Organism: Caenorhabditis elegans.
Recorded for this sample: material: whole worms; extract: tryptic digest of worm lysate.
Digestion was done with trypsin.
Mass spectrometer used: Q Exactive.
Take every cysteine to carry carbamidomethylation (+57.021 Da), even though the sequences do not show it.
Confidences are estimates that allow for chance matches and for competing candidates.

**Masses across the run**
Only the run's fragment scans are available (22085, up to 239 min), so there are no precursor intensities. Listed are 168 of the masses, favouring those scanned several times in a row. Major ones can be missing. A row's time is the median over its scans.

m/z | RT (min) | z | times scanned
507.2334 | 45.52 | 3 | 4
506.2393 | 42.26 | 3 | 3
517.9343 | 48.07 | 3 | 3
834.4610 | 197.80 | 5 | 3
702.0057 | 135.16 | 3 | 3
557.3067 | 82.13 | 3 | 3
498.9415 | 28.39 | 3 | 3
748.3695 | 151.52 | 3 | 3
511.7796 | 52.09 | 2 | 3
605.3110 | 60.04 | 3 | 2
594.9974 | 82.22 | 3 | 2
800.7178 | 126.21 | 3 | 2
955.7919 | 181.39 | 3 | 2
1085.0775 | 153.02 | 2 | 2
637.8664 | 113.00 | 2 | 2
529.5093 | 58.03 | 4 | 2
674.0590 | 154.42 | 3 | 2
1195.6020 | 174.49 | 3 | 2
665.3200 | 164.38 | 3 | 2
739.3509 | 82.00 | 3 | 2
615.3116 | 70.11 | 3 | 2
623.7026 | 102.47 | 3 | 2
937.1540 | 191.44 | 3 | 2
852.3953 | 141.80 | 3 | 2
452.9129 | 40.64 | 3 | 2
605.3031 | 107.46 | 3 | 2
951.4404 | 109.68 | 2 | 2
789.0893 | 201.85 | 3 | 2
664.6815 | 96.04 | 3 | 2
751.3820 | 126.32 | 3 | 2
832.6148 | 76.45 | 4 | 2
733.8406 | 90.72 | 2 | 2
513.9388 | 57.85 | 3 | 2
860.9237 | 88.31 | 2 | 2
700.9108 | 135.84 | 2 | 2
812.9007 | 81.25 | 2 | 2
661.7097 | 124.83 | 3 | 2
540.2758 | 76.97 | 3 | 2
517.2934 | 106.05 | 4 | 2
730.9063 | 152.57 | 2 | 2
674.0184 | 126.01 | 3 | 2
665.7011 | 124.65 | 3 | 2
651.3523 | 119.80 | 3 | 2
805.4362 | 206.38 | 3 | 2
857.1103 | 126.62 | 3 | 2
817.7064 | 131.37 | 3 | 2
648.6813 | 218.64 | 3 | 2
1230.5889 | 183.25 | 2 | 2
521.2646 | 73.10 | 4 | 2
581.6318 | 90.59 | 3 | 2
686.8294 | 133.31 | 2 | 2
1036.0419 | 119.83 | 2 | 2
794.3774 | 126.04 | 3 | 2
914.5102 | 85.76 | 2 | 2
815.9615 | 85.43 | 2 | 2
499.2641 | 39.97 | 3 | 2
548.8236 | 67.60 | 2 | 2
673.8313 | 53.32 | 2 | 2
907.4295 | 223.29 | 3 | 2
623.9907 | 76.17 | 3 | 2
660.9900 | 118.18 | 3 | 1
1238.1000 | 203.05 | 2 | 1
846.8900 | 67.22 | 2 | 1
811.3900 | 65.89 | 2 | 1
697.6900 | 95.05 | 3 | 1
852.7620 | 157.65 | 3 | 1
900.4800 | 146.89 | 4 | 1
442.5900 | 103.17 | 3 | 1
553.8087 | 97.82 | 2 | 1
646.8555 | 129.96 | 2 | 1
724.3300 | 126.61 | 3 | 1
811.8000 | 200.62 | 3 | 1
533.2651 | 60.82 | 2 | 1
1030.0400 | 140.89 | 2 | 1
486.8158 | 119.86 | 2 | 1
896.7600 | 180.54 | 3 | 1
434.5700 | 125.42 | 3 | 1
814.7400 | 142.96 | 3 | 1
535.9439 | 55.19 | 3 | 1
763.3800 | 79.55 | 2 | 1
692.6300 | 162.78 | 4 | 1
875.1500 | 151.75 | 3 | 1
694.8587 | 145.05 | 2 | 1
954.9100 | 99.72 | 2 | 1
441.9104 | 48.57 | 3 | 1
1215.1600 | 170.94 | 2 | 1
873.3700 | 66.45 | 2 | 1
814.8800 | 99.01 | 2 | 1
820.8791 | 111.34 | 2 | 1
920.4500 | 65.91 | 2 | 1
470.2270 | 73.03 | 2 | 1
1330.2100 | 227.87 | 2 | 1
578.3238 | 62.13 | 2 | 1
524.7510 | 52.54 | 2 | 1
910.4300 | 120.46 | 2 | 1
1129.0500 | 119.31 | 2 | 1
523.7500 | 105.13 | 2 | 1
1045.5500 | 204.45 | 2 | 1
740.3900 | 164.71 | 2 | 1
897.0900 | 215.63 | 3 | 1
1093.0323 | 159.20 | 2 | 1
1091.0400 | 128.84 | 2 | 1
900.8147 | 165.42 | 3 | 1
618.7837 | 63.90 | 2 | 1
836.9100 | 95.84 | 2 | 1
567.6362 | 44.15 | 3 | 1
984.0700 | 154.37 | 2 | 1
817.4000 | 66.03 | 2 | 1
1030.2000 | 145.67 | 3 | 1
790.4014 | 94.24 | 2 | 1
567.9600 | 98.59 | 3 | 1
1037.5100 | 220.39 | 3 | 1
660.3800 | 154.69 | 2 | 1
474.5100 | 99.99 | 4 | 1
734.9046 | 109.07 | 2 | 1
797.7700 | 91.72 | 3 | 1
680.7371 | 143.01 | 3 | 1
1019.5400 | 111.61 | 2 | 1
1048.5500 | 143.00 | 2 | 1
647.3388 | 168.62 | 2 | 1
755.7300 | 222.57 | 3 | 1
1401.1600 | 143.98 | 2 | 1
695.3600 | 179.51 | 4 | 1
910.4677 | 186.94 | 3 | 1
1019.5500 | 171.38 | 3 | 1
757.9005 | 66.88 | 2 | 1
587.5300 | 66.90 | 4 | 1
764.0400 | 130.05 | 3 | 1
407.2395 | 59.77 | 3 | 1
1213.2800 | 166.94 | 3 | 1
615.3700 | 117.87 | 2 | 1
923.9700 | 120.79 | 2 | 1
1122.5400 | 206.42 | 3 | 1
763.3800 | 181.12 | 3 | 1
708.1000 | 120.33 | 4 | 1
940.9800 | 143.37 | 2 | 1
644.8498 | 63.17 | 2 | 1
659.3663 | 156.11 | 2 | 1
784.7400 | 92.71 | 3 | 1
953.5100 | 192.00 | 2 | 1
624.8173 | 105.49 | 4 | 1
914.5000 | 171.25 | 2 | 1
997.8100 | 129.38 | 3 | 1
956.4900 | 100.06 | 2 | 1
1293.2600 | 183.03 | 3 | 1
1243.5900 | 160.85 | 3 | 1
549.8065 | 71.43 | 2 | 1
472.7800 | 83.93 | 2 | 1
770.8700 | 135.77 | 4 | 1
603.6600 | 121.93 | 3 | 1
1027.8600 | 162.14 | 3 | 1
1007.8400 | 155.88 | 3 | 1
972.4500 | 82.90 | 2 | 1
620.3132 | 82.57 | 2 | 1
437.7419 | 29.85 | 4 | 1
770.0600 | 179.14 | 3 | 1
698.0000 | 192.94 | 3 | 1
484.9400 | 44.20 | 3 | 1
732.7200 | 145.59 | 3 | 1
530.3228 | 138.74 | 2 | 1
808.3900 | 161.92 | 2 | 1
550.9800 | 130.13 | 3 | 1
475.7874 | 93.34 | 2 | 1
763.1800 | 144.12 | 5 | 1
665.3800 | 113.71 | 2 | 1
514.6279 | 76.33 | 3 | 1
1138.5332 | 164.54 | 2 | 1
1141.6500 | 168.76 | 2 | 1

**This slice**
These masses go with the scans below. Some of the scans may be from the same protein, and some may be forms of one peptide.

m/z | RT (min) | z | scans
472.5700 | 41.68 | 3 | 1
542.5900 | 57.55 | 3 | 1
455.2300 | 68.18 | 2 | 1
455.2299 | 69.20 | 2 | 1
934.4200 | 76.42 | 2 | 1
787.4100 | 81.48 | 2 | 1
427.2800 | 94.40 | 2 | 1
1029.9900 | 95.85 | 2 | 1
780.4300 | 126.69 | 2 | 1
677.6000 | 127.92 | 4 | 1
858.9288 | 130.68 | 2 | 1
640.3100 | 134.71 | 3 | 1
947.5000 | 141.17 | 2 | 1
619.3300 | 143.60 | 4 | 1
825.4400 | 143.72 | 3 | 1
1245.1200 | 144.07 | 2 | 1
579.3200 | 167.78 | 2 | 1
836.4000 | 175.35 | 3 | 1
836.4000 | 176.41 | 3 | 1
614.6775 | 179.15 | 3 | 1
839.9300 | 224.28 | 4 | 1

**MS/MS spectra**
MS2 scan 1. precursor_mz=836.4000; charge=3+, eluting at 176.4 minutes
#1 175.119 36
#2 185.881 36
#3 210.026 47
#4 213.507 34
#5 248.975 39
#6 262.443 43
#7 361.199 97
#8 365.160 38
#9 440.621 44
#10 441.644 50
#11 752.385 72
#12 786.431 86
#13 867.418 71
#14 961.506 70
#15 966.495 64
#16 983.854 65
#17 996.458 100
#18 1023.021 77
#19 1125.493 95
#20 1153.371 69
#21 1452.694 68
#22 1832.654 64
ID: IFHLGLGDDDANLEEDFMIWR with an M+1 precursor 85%
Marked peaks: 996.458 is y(7)+ | 361.199 is y(2)+ | 1125.493 is y(8)+ | 752.385 is y(5)+ | 867.418 is y(6)+ | 175.119 is y(1)+

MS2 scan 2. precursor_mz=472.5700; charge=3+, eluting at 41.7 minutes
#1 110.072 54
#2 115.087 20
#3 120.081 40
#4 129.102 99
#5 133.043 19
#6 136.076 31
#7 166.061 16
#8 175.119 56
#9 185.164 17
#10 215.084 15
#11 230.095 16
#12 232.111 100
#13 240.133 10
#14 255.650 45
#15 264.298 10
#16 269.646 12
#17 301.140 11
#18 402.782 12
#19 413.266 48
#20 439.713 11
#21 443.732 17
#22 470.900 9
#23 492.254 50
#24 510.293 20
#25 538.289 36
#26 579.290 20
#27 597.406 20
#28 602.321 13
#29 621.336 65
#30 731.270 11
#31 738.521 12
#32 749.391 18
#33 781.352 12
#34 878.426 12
ID: RHPFPCPTTFR 90%
Marked peaks: 621.336 is y(5)+ | 175.119 is y(1)+ | 110.072 is H immonium | 120.081 is F immonium | 538.289 is b(4)+ | 510.293 is a(4)+ | 133.043 is C(cam) immonium | 878.426 is y(7)+ | 269.646 is b(4)++ | 439.713 is y(7)++

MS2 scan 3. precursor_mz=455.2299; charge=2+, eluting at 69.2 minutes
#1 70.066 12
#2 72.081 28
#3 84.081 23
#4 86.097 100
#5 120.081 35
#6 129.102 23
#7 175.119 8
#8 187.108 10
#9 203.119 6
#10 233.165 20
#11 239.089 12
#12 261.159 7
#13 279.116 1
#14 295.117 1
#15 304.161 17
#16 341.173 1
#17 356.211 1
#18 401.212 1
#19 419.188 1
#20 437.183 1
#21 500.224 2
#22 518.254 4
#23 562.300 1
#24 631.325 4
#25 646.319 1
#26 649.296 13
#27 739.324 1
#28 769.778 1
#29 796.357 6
ID: IFMVDER 99%
Marked peaks: 86.097 is L/I immonium | 120.081 is F immonium | 72.081 is V immonium | 233.165 is a(2)+ | 304.161 is y(2)+ | 649.296 is y(5)+ | 175.119 is y(1)+ | 261.159 is b(2)+ | 796.357 is y(6)+ | 518.254 is y(4)+ | 279.116 is internal FM | 419.188 is y(3)+

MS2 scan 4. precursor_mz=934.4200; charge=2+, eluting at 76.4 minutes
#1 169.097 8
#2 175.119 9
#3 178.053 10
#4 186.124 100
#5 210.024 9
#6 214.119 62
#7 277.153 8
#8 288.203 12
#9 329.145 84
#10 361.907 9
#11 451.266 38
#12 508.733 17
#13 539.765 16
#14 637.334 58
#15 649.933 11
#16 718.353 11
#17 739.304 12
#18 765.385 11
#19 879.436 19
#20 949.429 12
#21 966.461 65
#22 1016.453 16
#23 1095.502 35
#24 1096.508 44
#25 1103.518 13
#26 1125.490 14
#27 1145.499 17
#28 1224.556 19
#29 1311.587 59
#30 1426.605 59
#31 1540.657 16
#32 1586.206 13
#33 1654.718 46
ID: NVDLDSEESNQGEYLR 99%
Marked peaks: 186.124 is a(2)+ | 329.145 is b(3)+ | 966.461 is y(8)+ | 214.119 is b(2)+ | 1311.587 is y(11)+ | 1426.605 is y(12)+ | 637.334 is y(5)+ | 1654.718 is y(14)+ | 1096.508 is y(9)+ isotope | 451.266 is y(3)+ | 1095.502 is y(9)+ | 1224.556 is y(10)+ | 879.436 is y(7)+ | 949.429 is y(8)-NH3+ | 288.203 is y(2)+ | 765.385 is y(6)+ | 175.119 is y(1)+ | 277.153 is internal YL

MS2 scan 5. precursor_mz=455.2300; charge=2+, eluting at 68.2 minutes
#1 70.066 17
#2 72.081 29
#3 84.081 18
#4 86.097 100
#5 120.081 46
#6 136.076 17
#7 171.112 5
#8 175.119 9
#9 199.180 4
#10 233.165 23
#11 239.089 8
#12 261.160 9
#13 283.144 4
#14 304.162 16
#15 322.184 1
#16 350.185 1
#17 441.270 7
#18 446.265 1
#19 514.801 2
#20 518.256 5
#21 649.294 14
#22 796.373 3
Same precursor as scan 3. Shared peaks include that scan's b(2)+, y(1)+, y(2)+, y(4)+, y(5)+ and y(6)+.
ID: IFMVDER 99%
Marked peaks: 86.097 is L/I immonium | 120.081 is F immonium | 72.081 is V immonium | 233.165 is a(2)+ | 304.162 is y(2)+ | 649.294 is y(5)+ | 261.160 is b(2)+ | 175.119 is y(1)+ | 518.256 is y(4)+ | 796.373 is y(6)+

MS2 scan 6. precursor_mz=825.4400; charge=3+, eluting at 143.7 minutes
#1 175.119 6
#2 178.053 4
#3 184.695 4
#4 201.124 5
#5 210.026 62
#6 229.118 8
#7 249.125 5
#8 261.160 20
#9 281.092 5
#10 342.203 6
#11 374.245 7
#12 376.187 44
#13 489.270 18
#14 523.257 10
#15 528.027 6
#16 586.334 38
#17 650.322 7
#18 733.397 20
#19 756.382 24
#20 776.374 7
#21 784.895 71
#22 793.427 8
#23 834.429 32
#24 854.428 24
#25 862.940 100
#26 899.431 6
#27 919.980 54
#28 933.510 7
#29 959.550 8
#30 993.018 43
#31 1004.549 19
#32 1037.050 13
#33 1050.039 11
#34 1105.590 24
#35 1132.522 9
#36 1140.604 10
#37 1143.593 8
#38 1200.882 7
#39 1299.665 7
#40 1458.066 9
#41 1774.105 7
ID: FDILFLGVGPDGHTASIFPGKER with an M+1 precursor 98%
Marked peaks: 862.940 is y(17)++ | 784.895 is y(15)++ | 376.187 is b(3)+ | 993.018 is b(19)++ | 586.334 is y(5)+ | 834.429 is y(16)++ | 854.428 is y(17)-NH3++ | 1105.590 is y(10)+ | 756.382 is y(14)++ | 261.160 is internal LF | 733.397 is y(6)+ | 1004.549 is y(9)+ | 489.270 is b(4)+ | 229.118 is internal DI | 776.374 is y(15)-NH3++ | 374.245 is internal ILF | 933.510 is y(8)+ | 1299.665 is y(12)+ | 175.119 is y(1)+ | 342.203 is internal DIL | 201.124 is internal SI

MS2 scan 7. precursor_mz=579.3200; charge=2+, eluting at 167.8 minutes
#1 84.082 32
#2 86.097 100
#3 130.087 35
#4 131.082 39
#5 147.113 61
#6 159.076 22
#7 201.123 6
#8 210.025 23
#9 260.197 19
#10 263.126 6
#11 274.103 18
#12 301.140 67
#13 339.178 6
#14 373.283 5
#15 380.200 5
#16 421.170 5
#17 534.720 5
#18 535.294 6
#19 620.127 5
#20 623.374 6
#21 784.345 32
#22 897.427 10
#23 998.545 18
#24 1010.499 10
ID: SHHFQFLLK with an M+1 precursor 95%
Marked peaks: 86.097 is L/I immonium | 147.113 is y(1)+ | 130.087 is y(1)-NH3+ | 784.345 is b(6)+ | 84.082 is K-NH3 immonium | 260.197 is y(2)+ | 897.427 is b(7)+ | 535.294 is y(8)++ | 373.283 is y(3)+

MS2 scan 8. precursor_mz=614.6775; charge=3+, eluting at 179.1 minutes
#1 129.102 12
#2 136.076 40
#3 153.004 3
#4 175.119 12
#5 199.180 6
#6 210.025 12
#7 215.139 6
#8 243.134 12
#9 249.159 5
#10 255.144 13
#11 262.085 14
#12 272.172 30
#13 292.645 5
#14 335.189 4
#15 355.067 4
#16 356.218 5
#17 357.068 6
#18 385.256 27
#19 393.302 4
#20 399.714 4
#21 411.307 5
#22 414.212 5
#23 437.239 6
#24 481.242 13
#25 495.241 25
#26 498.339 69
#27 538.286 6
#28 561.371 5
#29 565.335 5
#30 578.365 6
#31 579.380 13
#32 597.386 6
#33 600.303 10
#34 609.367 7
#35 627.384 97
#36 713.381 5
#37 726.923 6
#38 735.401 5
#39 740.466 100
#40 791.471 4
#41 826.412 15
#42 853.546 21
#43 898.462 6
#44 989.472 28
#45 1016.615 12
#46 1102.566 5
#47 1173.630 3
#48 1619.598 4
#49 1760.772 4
ID: TCKPPIEYLLELLPR 99%
Marked peaks: 740.466 is y(6)+ | 627.384 is y(5)+ | 498.339 is y(4)+ | 136.076 is Y immonium | 272.172 is y(2)+ | 989.472 is b(8)+ | 385.256 is y(3)+ | 495.241 is b(8)++ | 853.546 is y(7)+ | 826.412 is b(7)+ | 262.085 is b(2)+ | 255.144 is y(2)-NH3+ | 1016.615 is y(8)+ | 243.134 is internal IE | 175.119 is y(1)+ | 600.303 is internal PPIEY | 609.367 is y(5)-H2O+ | 437.239 is internal PPIE | 726.923 is y(12)++ | 215.139 is internal IE-CO | 1102.566 is b(9)+ | 356.218 is internal LLE | 292.645 is b(5)++

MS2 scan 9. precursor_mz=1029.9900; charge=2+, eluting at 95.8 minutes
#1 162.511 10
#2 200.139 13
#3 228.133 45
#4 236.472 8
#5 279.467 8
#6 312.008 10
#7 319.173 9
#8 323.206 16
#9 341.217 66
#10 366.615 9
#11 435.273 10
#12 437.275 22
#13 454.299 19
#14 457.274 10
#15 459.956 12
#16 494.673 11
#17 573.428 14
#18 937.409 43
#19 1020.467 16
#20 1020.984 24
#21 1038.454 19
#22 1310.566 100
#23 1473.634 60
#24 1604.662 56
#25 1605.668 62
ID: QVLIMYGSQTGTAEEMSGR with an M+1 precursor 90%
Marked peaks: 1310.566 is y(13)+ | 341.217 is b(3)+ | 1605.668 is y(15)+ isotope | 1473.634 is y(14)+ | 1604.662 is y(15)+ | 228.133 is b(2)+ | 937.409 is y(9)+ | 1020.984 is parent-NH3++ | 437.275 is b(4)-NH3+ | 1038.454 is y(10)+ | 454.299 is b(4)+ | 1020.467 is parent-H2O++ | 323.206 is b(3)-H2O+ | 200.139 is a(2)+ | 319.173 is y(3)+

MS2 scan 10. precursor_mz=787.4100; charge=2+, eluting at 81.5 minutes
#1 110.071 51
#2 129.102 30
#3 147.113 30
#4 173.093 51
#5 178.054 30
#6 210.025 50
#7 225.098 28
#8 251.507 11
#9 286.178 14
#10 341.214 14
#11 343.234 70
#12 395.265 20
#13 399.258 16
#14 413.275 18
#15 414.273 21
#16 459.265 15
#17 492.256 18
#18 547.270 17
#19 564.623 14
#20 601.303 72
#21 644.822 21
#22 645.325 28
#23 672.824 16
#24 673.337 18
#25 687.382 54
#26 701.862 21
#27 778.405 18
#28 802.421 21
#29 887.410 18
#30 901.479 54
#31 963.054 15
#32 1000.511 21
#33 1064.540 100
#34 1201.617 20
ID: TALSHYVDICAPVK 99%
Marked peaks: 1064.540 is y(9)+ | 601.303 is y(10)++ | 343.234 is y(3)+ | 687.382 is y(6)+ | 901.479 is y(8)+ | 173.093 is b(2)+ | 110.071 is H immonium | 147.113 is y(1)+ | 129.102 is y(1)-H2O+ | 645.325 is y(11)++ isotope | 225.098 is internal SH | 802.421 is y(7)+ | 414.273 is y(4)+ | 1000.511 is b(9)+ | 644.822 is y(11)++ | 1201.617 is y(10)+ | 778.405 is parent-H2O++ | 673.337 is b(6)+ | 887.410 is b(8)+ | 492.256 is b(5)-H2O+ | 286.178 is b(3)+

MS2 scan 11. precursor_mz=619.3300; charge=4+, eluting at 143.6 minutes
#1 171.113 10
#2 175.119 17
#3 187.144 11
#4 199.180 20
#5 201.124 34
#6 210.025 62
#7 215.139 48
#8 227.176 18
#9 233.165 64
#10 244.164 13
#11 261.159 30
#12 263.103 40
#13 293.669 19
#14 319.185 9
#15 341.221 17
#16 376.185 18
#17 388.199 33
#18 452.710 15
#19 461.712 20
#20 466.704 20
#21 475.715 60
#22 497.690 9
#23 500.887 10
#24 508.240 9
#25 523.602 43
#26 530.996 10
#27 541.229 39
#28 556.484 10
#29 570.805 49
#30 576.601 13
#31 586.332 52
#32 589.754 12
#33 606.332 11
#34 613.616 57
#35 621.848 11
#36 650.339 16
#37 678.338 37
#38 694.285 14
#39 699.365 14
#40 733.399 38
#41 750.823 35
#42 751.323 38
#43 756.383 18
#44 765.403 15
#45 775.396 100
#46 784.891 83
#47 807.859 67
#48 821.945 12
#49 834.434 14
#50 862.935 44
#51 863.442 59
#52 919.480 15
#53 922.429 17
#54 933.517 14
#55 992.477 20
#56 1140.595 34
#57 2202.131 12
ID: FDILFLGVGPDGHTASIFPGKER with an M+1 precursor 99%
Marked peaks: 784.891 is y(15)++ | 863.442 is y(17)++ isotope | 586.332 is y(5)+ | 862.935 is y(17)++ | 523.602 is y(15)+++ | 263.103 is b(2)+ | 733.399 is y(6)+ | 293.669 is y(5)++ | 756.383 is y(14)++ | 376.185 is b(3)+ | 175.119 is y(1)+ | 650.339 is y(12)++ | 919.480 is y(18)++ | 834.434 is y(16)++ | 933.517 is y(8)+

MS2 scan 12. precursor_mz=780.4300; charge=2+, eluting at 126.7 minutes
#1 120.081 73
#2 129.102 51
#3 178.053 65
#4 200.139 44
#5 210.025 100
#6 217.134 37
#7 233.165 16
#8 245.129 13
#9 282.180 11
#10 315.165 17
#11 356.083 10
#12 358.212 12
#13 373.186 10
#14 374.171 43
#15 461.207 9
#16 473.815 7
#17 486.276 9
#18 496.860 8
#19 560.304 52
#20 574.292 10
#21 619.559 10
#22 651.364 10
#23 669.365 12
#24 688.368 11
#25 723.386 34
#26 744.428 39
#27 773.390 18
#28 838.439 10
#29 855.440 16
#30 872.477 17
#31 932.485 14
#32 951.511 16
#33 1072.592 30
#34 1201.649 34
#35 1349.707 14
ID: LPFESIQAINLEGK with an M+1 precursor 90%
Marked peaks: 120.081 is F immonium | 560.304 is y(5)+ | 129.102 is y(1)-H2O+ | 374.171 is internal PFE | 744.428 is y(7)+ | 723.386 is y(13)++ | 1201.649 is y(11)+ | 1072.592 is y(10)+ | 315.165 is y(3)-H2O+ | 872.477 is y(8)+ | 358.212 is b(3)+ | 669.365 is b(6)-H2O+ | 574.292 is b(5)+ | 461.207 is internal PFES

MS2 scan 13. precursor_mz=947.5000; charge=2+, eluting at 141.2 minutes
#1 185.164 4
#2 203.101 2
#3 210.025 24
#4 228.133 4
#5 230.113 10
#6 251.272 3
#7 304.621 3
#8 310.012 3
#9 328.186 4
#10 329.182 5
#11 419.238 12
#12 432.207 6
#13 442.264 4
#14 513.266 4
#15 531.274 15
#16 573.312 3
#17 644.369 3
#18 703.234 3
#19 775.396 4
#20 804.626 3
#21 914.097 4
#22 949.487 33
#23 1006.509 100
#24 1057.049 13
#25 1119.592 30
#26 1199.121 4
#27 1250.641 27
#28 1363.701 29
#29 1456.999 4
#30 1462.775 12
ID: TTTQVIMIGPGTGFAPFR 90%
Marked peaks: 1006.509 is y(10)+ | 949.487 is y(9)+ | 1119.592 is y(11)+ | 1363.701 is y(13)+ | 1250.641 is y(12)+ | 531.274 is b(5)+ | 1462.775 is y(14)+ | 419.238 is y(3)+ | 230.113 is internal TQ | 432.207 is b(4)+ | 329.182 is internal TQV | 442.264 is internal TQVI | 775.396 is b(7)+ | 228.133 is internal QV | 513.266 is b(5)-H2O+ | 644.369 is b(6)+ | 203.101 is b(2)+

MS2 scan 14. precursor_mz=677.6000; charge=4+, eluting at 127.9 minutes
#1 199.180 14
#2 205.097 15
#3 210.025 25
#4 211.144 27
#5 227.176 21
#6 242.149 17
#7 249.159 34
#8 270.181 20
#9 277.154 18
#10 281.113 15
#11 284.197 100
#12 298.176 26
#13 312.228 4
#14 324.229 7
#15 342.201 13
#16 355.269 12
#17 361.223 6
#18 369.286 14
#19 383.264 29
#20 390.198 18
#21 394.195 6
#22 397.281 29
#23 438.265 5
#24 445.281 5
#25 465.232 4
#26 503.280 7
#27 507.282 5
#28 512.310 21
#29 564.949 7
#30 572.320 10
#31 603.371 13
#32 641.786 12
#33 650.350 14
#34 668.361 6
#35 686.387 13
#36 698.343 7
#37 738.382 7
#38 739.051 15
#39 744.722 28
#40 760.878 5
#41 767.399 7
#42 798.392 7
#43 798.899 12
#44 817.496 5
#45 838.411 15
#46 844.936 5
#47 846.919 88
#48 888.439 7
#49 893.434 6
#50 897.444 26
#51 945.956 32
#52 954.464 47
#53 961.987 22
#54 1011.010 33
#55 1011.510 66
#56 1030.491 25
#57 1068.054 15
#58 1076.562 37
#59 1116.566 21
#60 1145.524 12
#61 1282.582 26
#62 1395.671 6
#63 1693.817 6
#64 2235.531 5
ID: not identified

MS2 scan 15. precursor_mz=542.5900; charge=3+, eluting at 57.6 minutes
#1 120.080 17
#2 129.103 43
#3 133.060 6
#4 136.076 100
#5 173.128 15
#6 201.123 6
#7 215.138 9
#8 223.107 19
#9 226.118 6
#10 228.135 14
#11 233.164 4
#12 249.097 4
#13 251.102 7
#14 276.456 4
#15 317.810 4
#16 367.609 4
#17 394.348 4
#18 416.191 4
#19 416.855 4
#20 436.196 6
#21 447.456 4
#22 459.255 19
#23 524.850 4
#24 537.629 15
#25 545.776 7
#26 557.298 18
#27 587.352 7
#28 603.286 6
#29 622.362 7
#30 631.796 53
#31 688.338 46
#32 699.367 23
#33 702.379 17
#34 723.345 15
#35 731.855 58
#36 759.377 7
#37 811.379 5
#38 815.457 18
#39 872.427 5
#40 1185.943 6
ID: YSIGDRDINGVCTR 90%
Marked peaks: 136.076 is Y immonium | 731.855 is y(13)++ | 631.796 is y(11)++ | 688.338 is y(12)++ | 223.107 is a(2)+ | 173.128 is internal SI-CO | 723.345 is y(13)-NH3++ | 228.135 is internal IN | 545.776 is y(9)++ | 251.102 is b(2)+ | 436.196 is y(3)+ | 603.286 is y(10)++ | 201.123 is internal SI

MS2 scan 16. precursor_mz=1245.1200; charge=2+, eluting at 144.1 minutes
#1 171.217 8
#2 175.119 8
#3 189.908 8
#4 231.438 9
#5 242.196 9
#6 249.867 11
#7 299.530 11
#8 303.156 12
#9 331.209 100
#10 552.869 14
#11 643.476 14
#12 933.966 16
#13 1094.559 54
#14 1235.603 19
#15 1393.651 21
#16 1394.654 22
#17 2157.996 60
ID: YSPTVASVTTSAAASKSNQSFIDR with an M+1 precursor 60%
Marked peaks: 1094.559 is y(9)+ | 1394.654 is b(15)+ | 1235.603 is parent-H2O++ | 175.119 is y(1)+

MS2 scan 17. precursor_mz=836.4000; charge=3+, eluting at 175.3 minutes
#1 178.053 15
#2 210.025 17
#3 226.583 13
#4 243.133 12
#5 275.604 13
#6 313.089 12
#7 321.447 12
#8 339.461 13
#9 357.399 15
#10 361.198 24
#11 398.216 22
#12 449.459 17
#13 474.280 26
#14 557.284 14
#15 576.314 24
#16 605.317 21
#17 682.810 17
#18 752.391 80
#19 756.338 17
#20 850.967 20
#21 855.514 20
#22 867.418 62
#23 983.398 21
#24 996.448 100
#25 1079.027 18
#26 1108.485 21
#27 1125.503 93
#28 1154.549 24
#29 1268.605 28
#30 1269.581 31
ID: IFHLGLGDDDANLEEDFMIWR with an M+1 precursor 95%; or IFHLGLGDDDAN(deam)LEEDFMIWR 5%
The 1 Da shift has two readings: isotope or deamidation.
Marked peaks, assuming the first: 996.448 is y(7)+ | 1125.503 is y(8)+ | 752.391 is y(5)+ | 867.418 is y(6)+ | 1268.605 is b(12)+ | 474.280 is y(3)+ | 361.198 is y(2)+ | 1154.549 is b(11)+ | 398.216 is b(3)+ | 605.317 is y(4)+ | 1108.485 is y(8)-NH3+ | 243.133 is internal LE

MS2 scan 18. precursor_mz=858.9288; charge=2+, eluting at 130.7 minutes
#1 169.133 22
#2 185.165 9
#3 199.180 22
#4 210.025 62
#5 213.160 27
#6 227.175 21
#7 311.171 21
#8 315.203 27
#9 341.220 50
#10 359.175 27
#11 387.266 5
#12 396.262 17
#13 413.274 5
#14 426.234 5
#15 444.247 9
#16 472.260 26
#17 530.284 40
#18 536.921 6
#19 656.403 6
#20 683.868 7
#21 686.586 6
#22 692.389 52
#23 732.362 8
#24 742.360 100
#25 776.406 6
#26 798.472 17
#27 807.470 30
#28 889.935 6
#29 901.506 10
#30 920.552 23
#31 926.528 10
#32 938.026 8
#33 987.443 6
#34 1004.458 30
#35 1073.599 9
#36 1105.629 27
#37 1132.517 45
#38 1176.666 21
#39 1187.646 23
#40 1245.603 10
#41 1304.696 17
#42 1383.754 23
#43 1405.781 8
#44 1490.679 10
ID: LINMLQFDPDHAFR 99%
Marked peaks: 742.360 is y(6)+ | 341.220 is b(3)+ | 1132.517 is y(9)+ | 530.284 is y(4)+ | 1004.458 is y(8)+ | 359.175 is internal INM | 472.260 is b(4)+ | 199.180 is a(2)+ | 227.175 is b(2)+ | 1245.603 is y(10)+ | 1490.679 is y(12)+

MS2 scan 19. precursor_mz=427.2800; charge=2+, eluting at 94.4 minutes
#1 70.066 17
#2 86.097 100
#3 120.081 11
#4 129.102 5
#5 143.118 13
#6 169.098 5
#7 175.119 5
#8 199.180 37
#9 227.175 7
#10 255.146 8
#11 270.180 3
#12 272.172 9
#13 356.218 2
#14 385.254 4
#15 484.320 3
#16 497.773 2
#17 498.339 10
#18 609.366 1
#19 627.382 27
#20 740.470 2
Against scan 8, this peptide measures about 988.47 Da lighter. Shared peaks include that scan's y(1)+, y(2)+, y(3)+, y(4)+, y(5)+ and y(6)+.
ID: LLELLPR 75%; or LIELLPR 25%
Mass alone cannot separate the I and L versions.
Marked peaks, assuming the first: 86.097 is L/I immonium | 199.180 is a(2)+ | 627.382 is y(5)+ | 70.066 is P immonium | 498.339 is y(4)+ | 272.172 is y(2)+ | 255.146 is y(2)-NH3+ | 227.175 is b(2)+ | 175.119 is y(1)+ | 385.254 is y(3)+ | 740.470 is y(6)+ | 356.218 is b(3)+ | 609.366 is y(5)-H2O+

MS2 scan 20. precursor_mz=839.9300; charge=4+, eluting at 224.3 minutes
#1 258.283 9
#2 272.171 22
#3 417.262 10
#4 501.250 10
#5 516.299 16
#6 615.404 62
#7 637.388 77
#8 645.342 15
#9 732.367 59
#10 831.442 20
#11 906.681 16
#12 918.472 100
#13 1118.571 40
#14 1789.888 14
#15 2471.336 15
ID: GGESSLELEAIAAVHELSFAVQSISVSEMLPR 60%
Marked peaks: 918.472 is y(8)+ | 732.367 is y(6)+ | 1118.571 is y(10)+ | 272.171 is y(2)+ | 831.442 is y(7)+ | 516.299 is y(4)+ | 645.342 is y(5)+

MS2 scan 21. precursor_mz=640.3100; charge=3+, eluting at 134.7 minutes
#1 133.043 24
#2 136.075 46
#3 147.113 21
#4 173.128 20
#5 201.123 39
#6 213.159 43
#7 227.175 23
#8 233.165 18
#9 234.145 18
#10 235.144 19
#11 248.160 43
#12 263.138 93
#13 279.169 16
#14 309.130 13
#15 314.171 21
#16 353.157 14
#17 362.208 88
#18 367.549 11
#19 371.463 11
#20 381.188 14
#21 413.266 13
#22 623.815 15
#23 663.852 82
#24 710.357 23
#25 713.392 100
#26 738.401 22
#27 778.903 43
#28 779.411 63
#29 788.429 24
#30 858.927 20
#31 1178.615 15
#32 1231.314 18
ID: SDCMVGDFTRLELFTK 90%
Marked peaks: 713.392 is y(12)++ | 362.208 is internal LFT | 663.852 is y(11)++ | 779.411 is y(13)++ isotope | 248.160 is y(2)+ | 778.903 is y(13)++ | 133.043 is C(cam) immonium | 147.113 is y(1)+ | 858.927 is y(14)++

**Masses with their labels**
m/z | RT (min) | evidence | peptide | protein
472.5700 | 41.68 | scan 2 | RHPFPCPTTFR | emb-8
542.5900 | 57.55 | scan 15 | YSIGDRDINGVCTR | emb-8
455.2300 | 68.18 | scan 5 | IFMVDER | Y57G11C.3
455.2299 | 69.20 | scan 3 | IFMVDER | Y57G11C.3
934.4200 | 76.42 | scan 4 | NVDLDSEESNQGEYLR | Y57G11C.3
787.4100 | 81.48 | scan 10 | TALSHYVDICAPVK | emb-8
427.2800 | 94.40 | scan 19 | LLELLPR (I or L uncertain) | emb-8
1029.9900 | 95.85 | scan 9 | QVLIMYGSQTGTAEEMSGR with an M+1 precursor | emb-8
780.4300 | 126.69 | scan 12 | LPFESIQAINLEGK with an M+1 precursor | lec-9
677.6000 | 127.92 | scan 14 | unknown | -
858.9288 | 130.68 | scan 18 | LINMLQFDPDHAFR | emb-8
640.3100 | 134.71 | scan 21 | SDCMVGDFTRLELFTK | GSKIP domain-containing protein (Q9XWX7)
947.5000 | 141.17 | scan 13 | TTTQVIMIGPGTGFAPFR | emb-8
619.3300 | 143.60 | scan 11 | FDILFLGVGPDGHTASIFPGKER with an M+1 precursor | Y57G11C.3
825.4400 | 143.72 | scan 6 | FDILFLGVGPDGHTASIFPGKER with an M+1 precursor | Y57G11C.3
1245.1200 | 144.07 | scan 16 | YSPTVASVTTSAAASKSNQSFIDR with an M+1 precursor (uncertain) | emb-8, if the peptide is right
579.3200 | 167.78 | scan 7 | SHHFQFLLK with an M+1 precursor | GSKIP domain-containing protein (Q9XWX7)
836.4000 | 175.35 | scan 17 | IFHLGLGDDDANLEEDFMIWR with an M+1 precursor | emb-8
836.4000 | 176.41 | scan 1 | IFHLGLGDDDANLEEDFMIWR with an M+1 precursor | emb-8
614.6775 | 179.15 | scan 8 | TCKPPIEYLLELLPR | emb-8
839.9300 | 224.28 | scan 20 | GGESSLELEAIAAVHELSFAVQSISVSEMLPR (uncertain) | GSKIP domain-containing protein (Q9XWX7), if the peptide is right

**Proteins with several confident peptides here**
- Scans 1, 2, 8, 9, 10, 13, 15, 17, 18 and 19: 9 peptides of NADPH--cytochrome P450 reductase (emb-8, Q09590). These scans cover residues 72-90, 193-213, 326-339, 350-374, 428-442, 470-483 and 509-526 of its 662 residues. Scan 16 may belong here too.
- Scans 3, 4, 5, 6 and 11: 3 peptides of Putative 6-phosphogluconolactonase (Y57G11C.3, O18229). These scans cover residues 80-102 and 147-169 of its 269 residues.
- Scans 7 and 21: 2 peptides of GSKIP domain-containing protein (CELE_Y43F8B.2, Q9XWX7). These scans cover residues 6-14 and 215-230 of its 317 residues. Scan 20 may belong here too.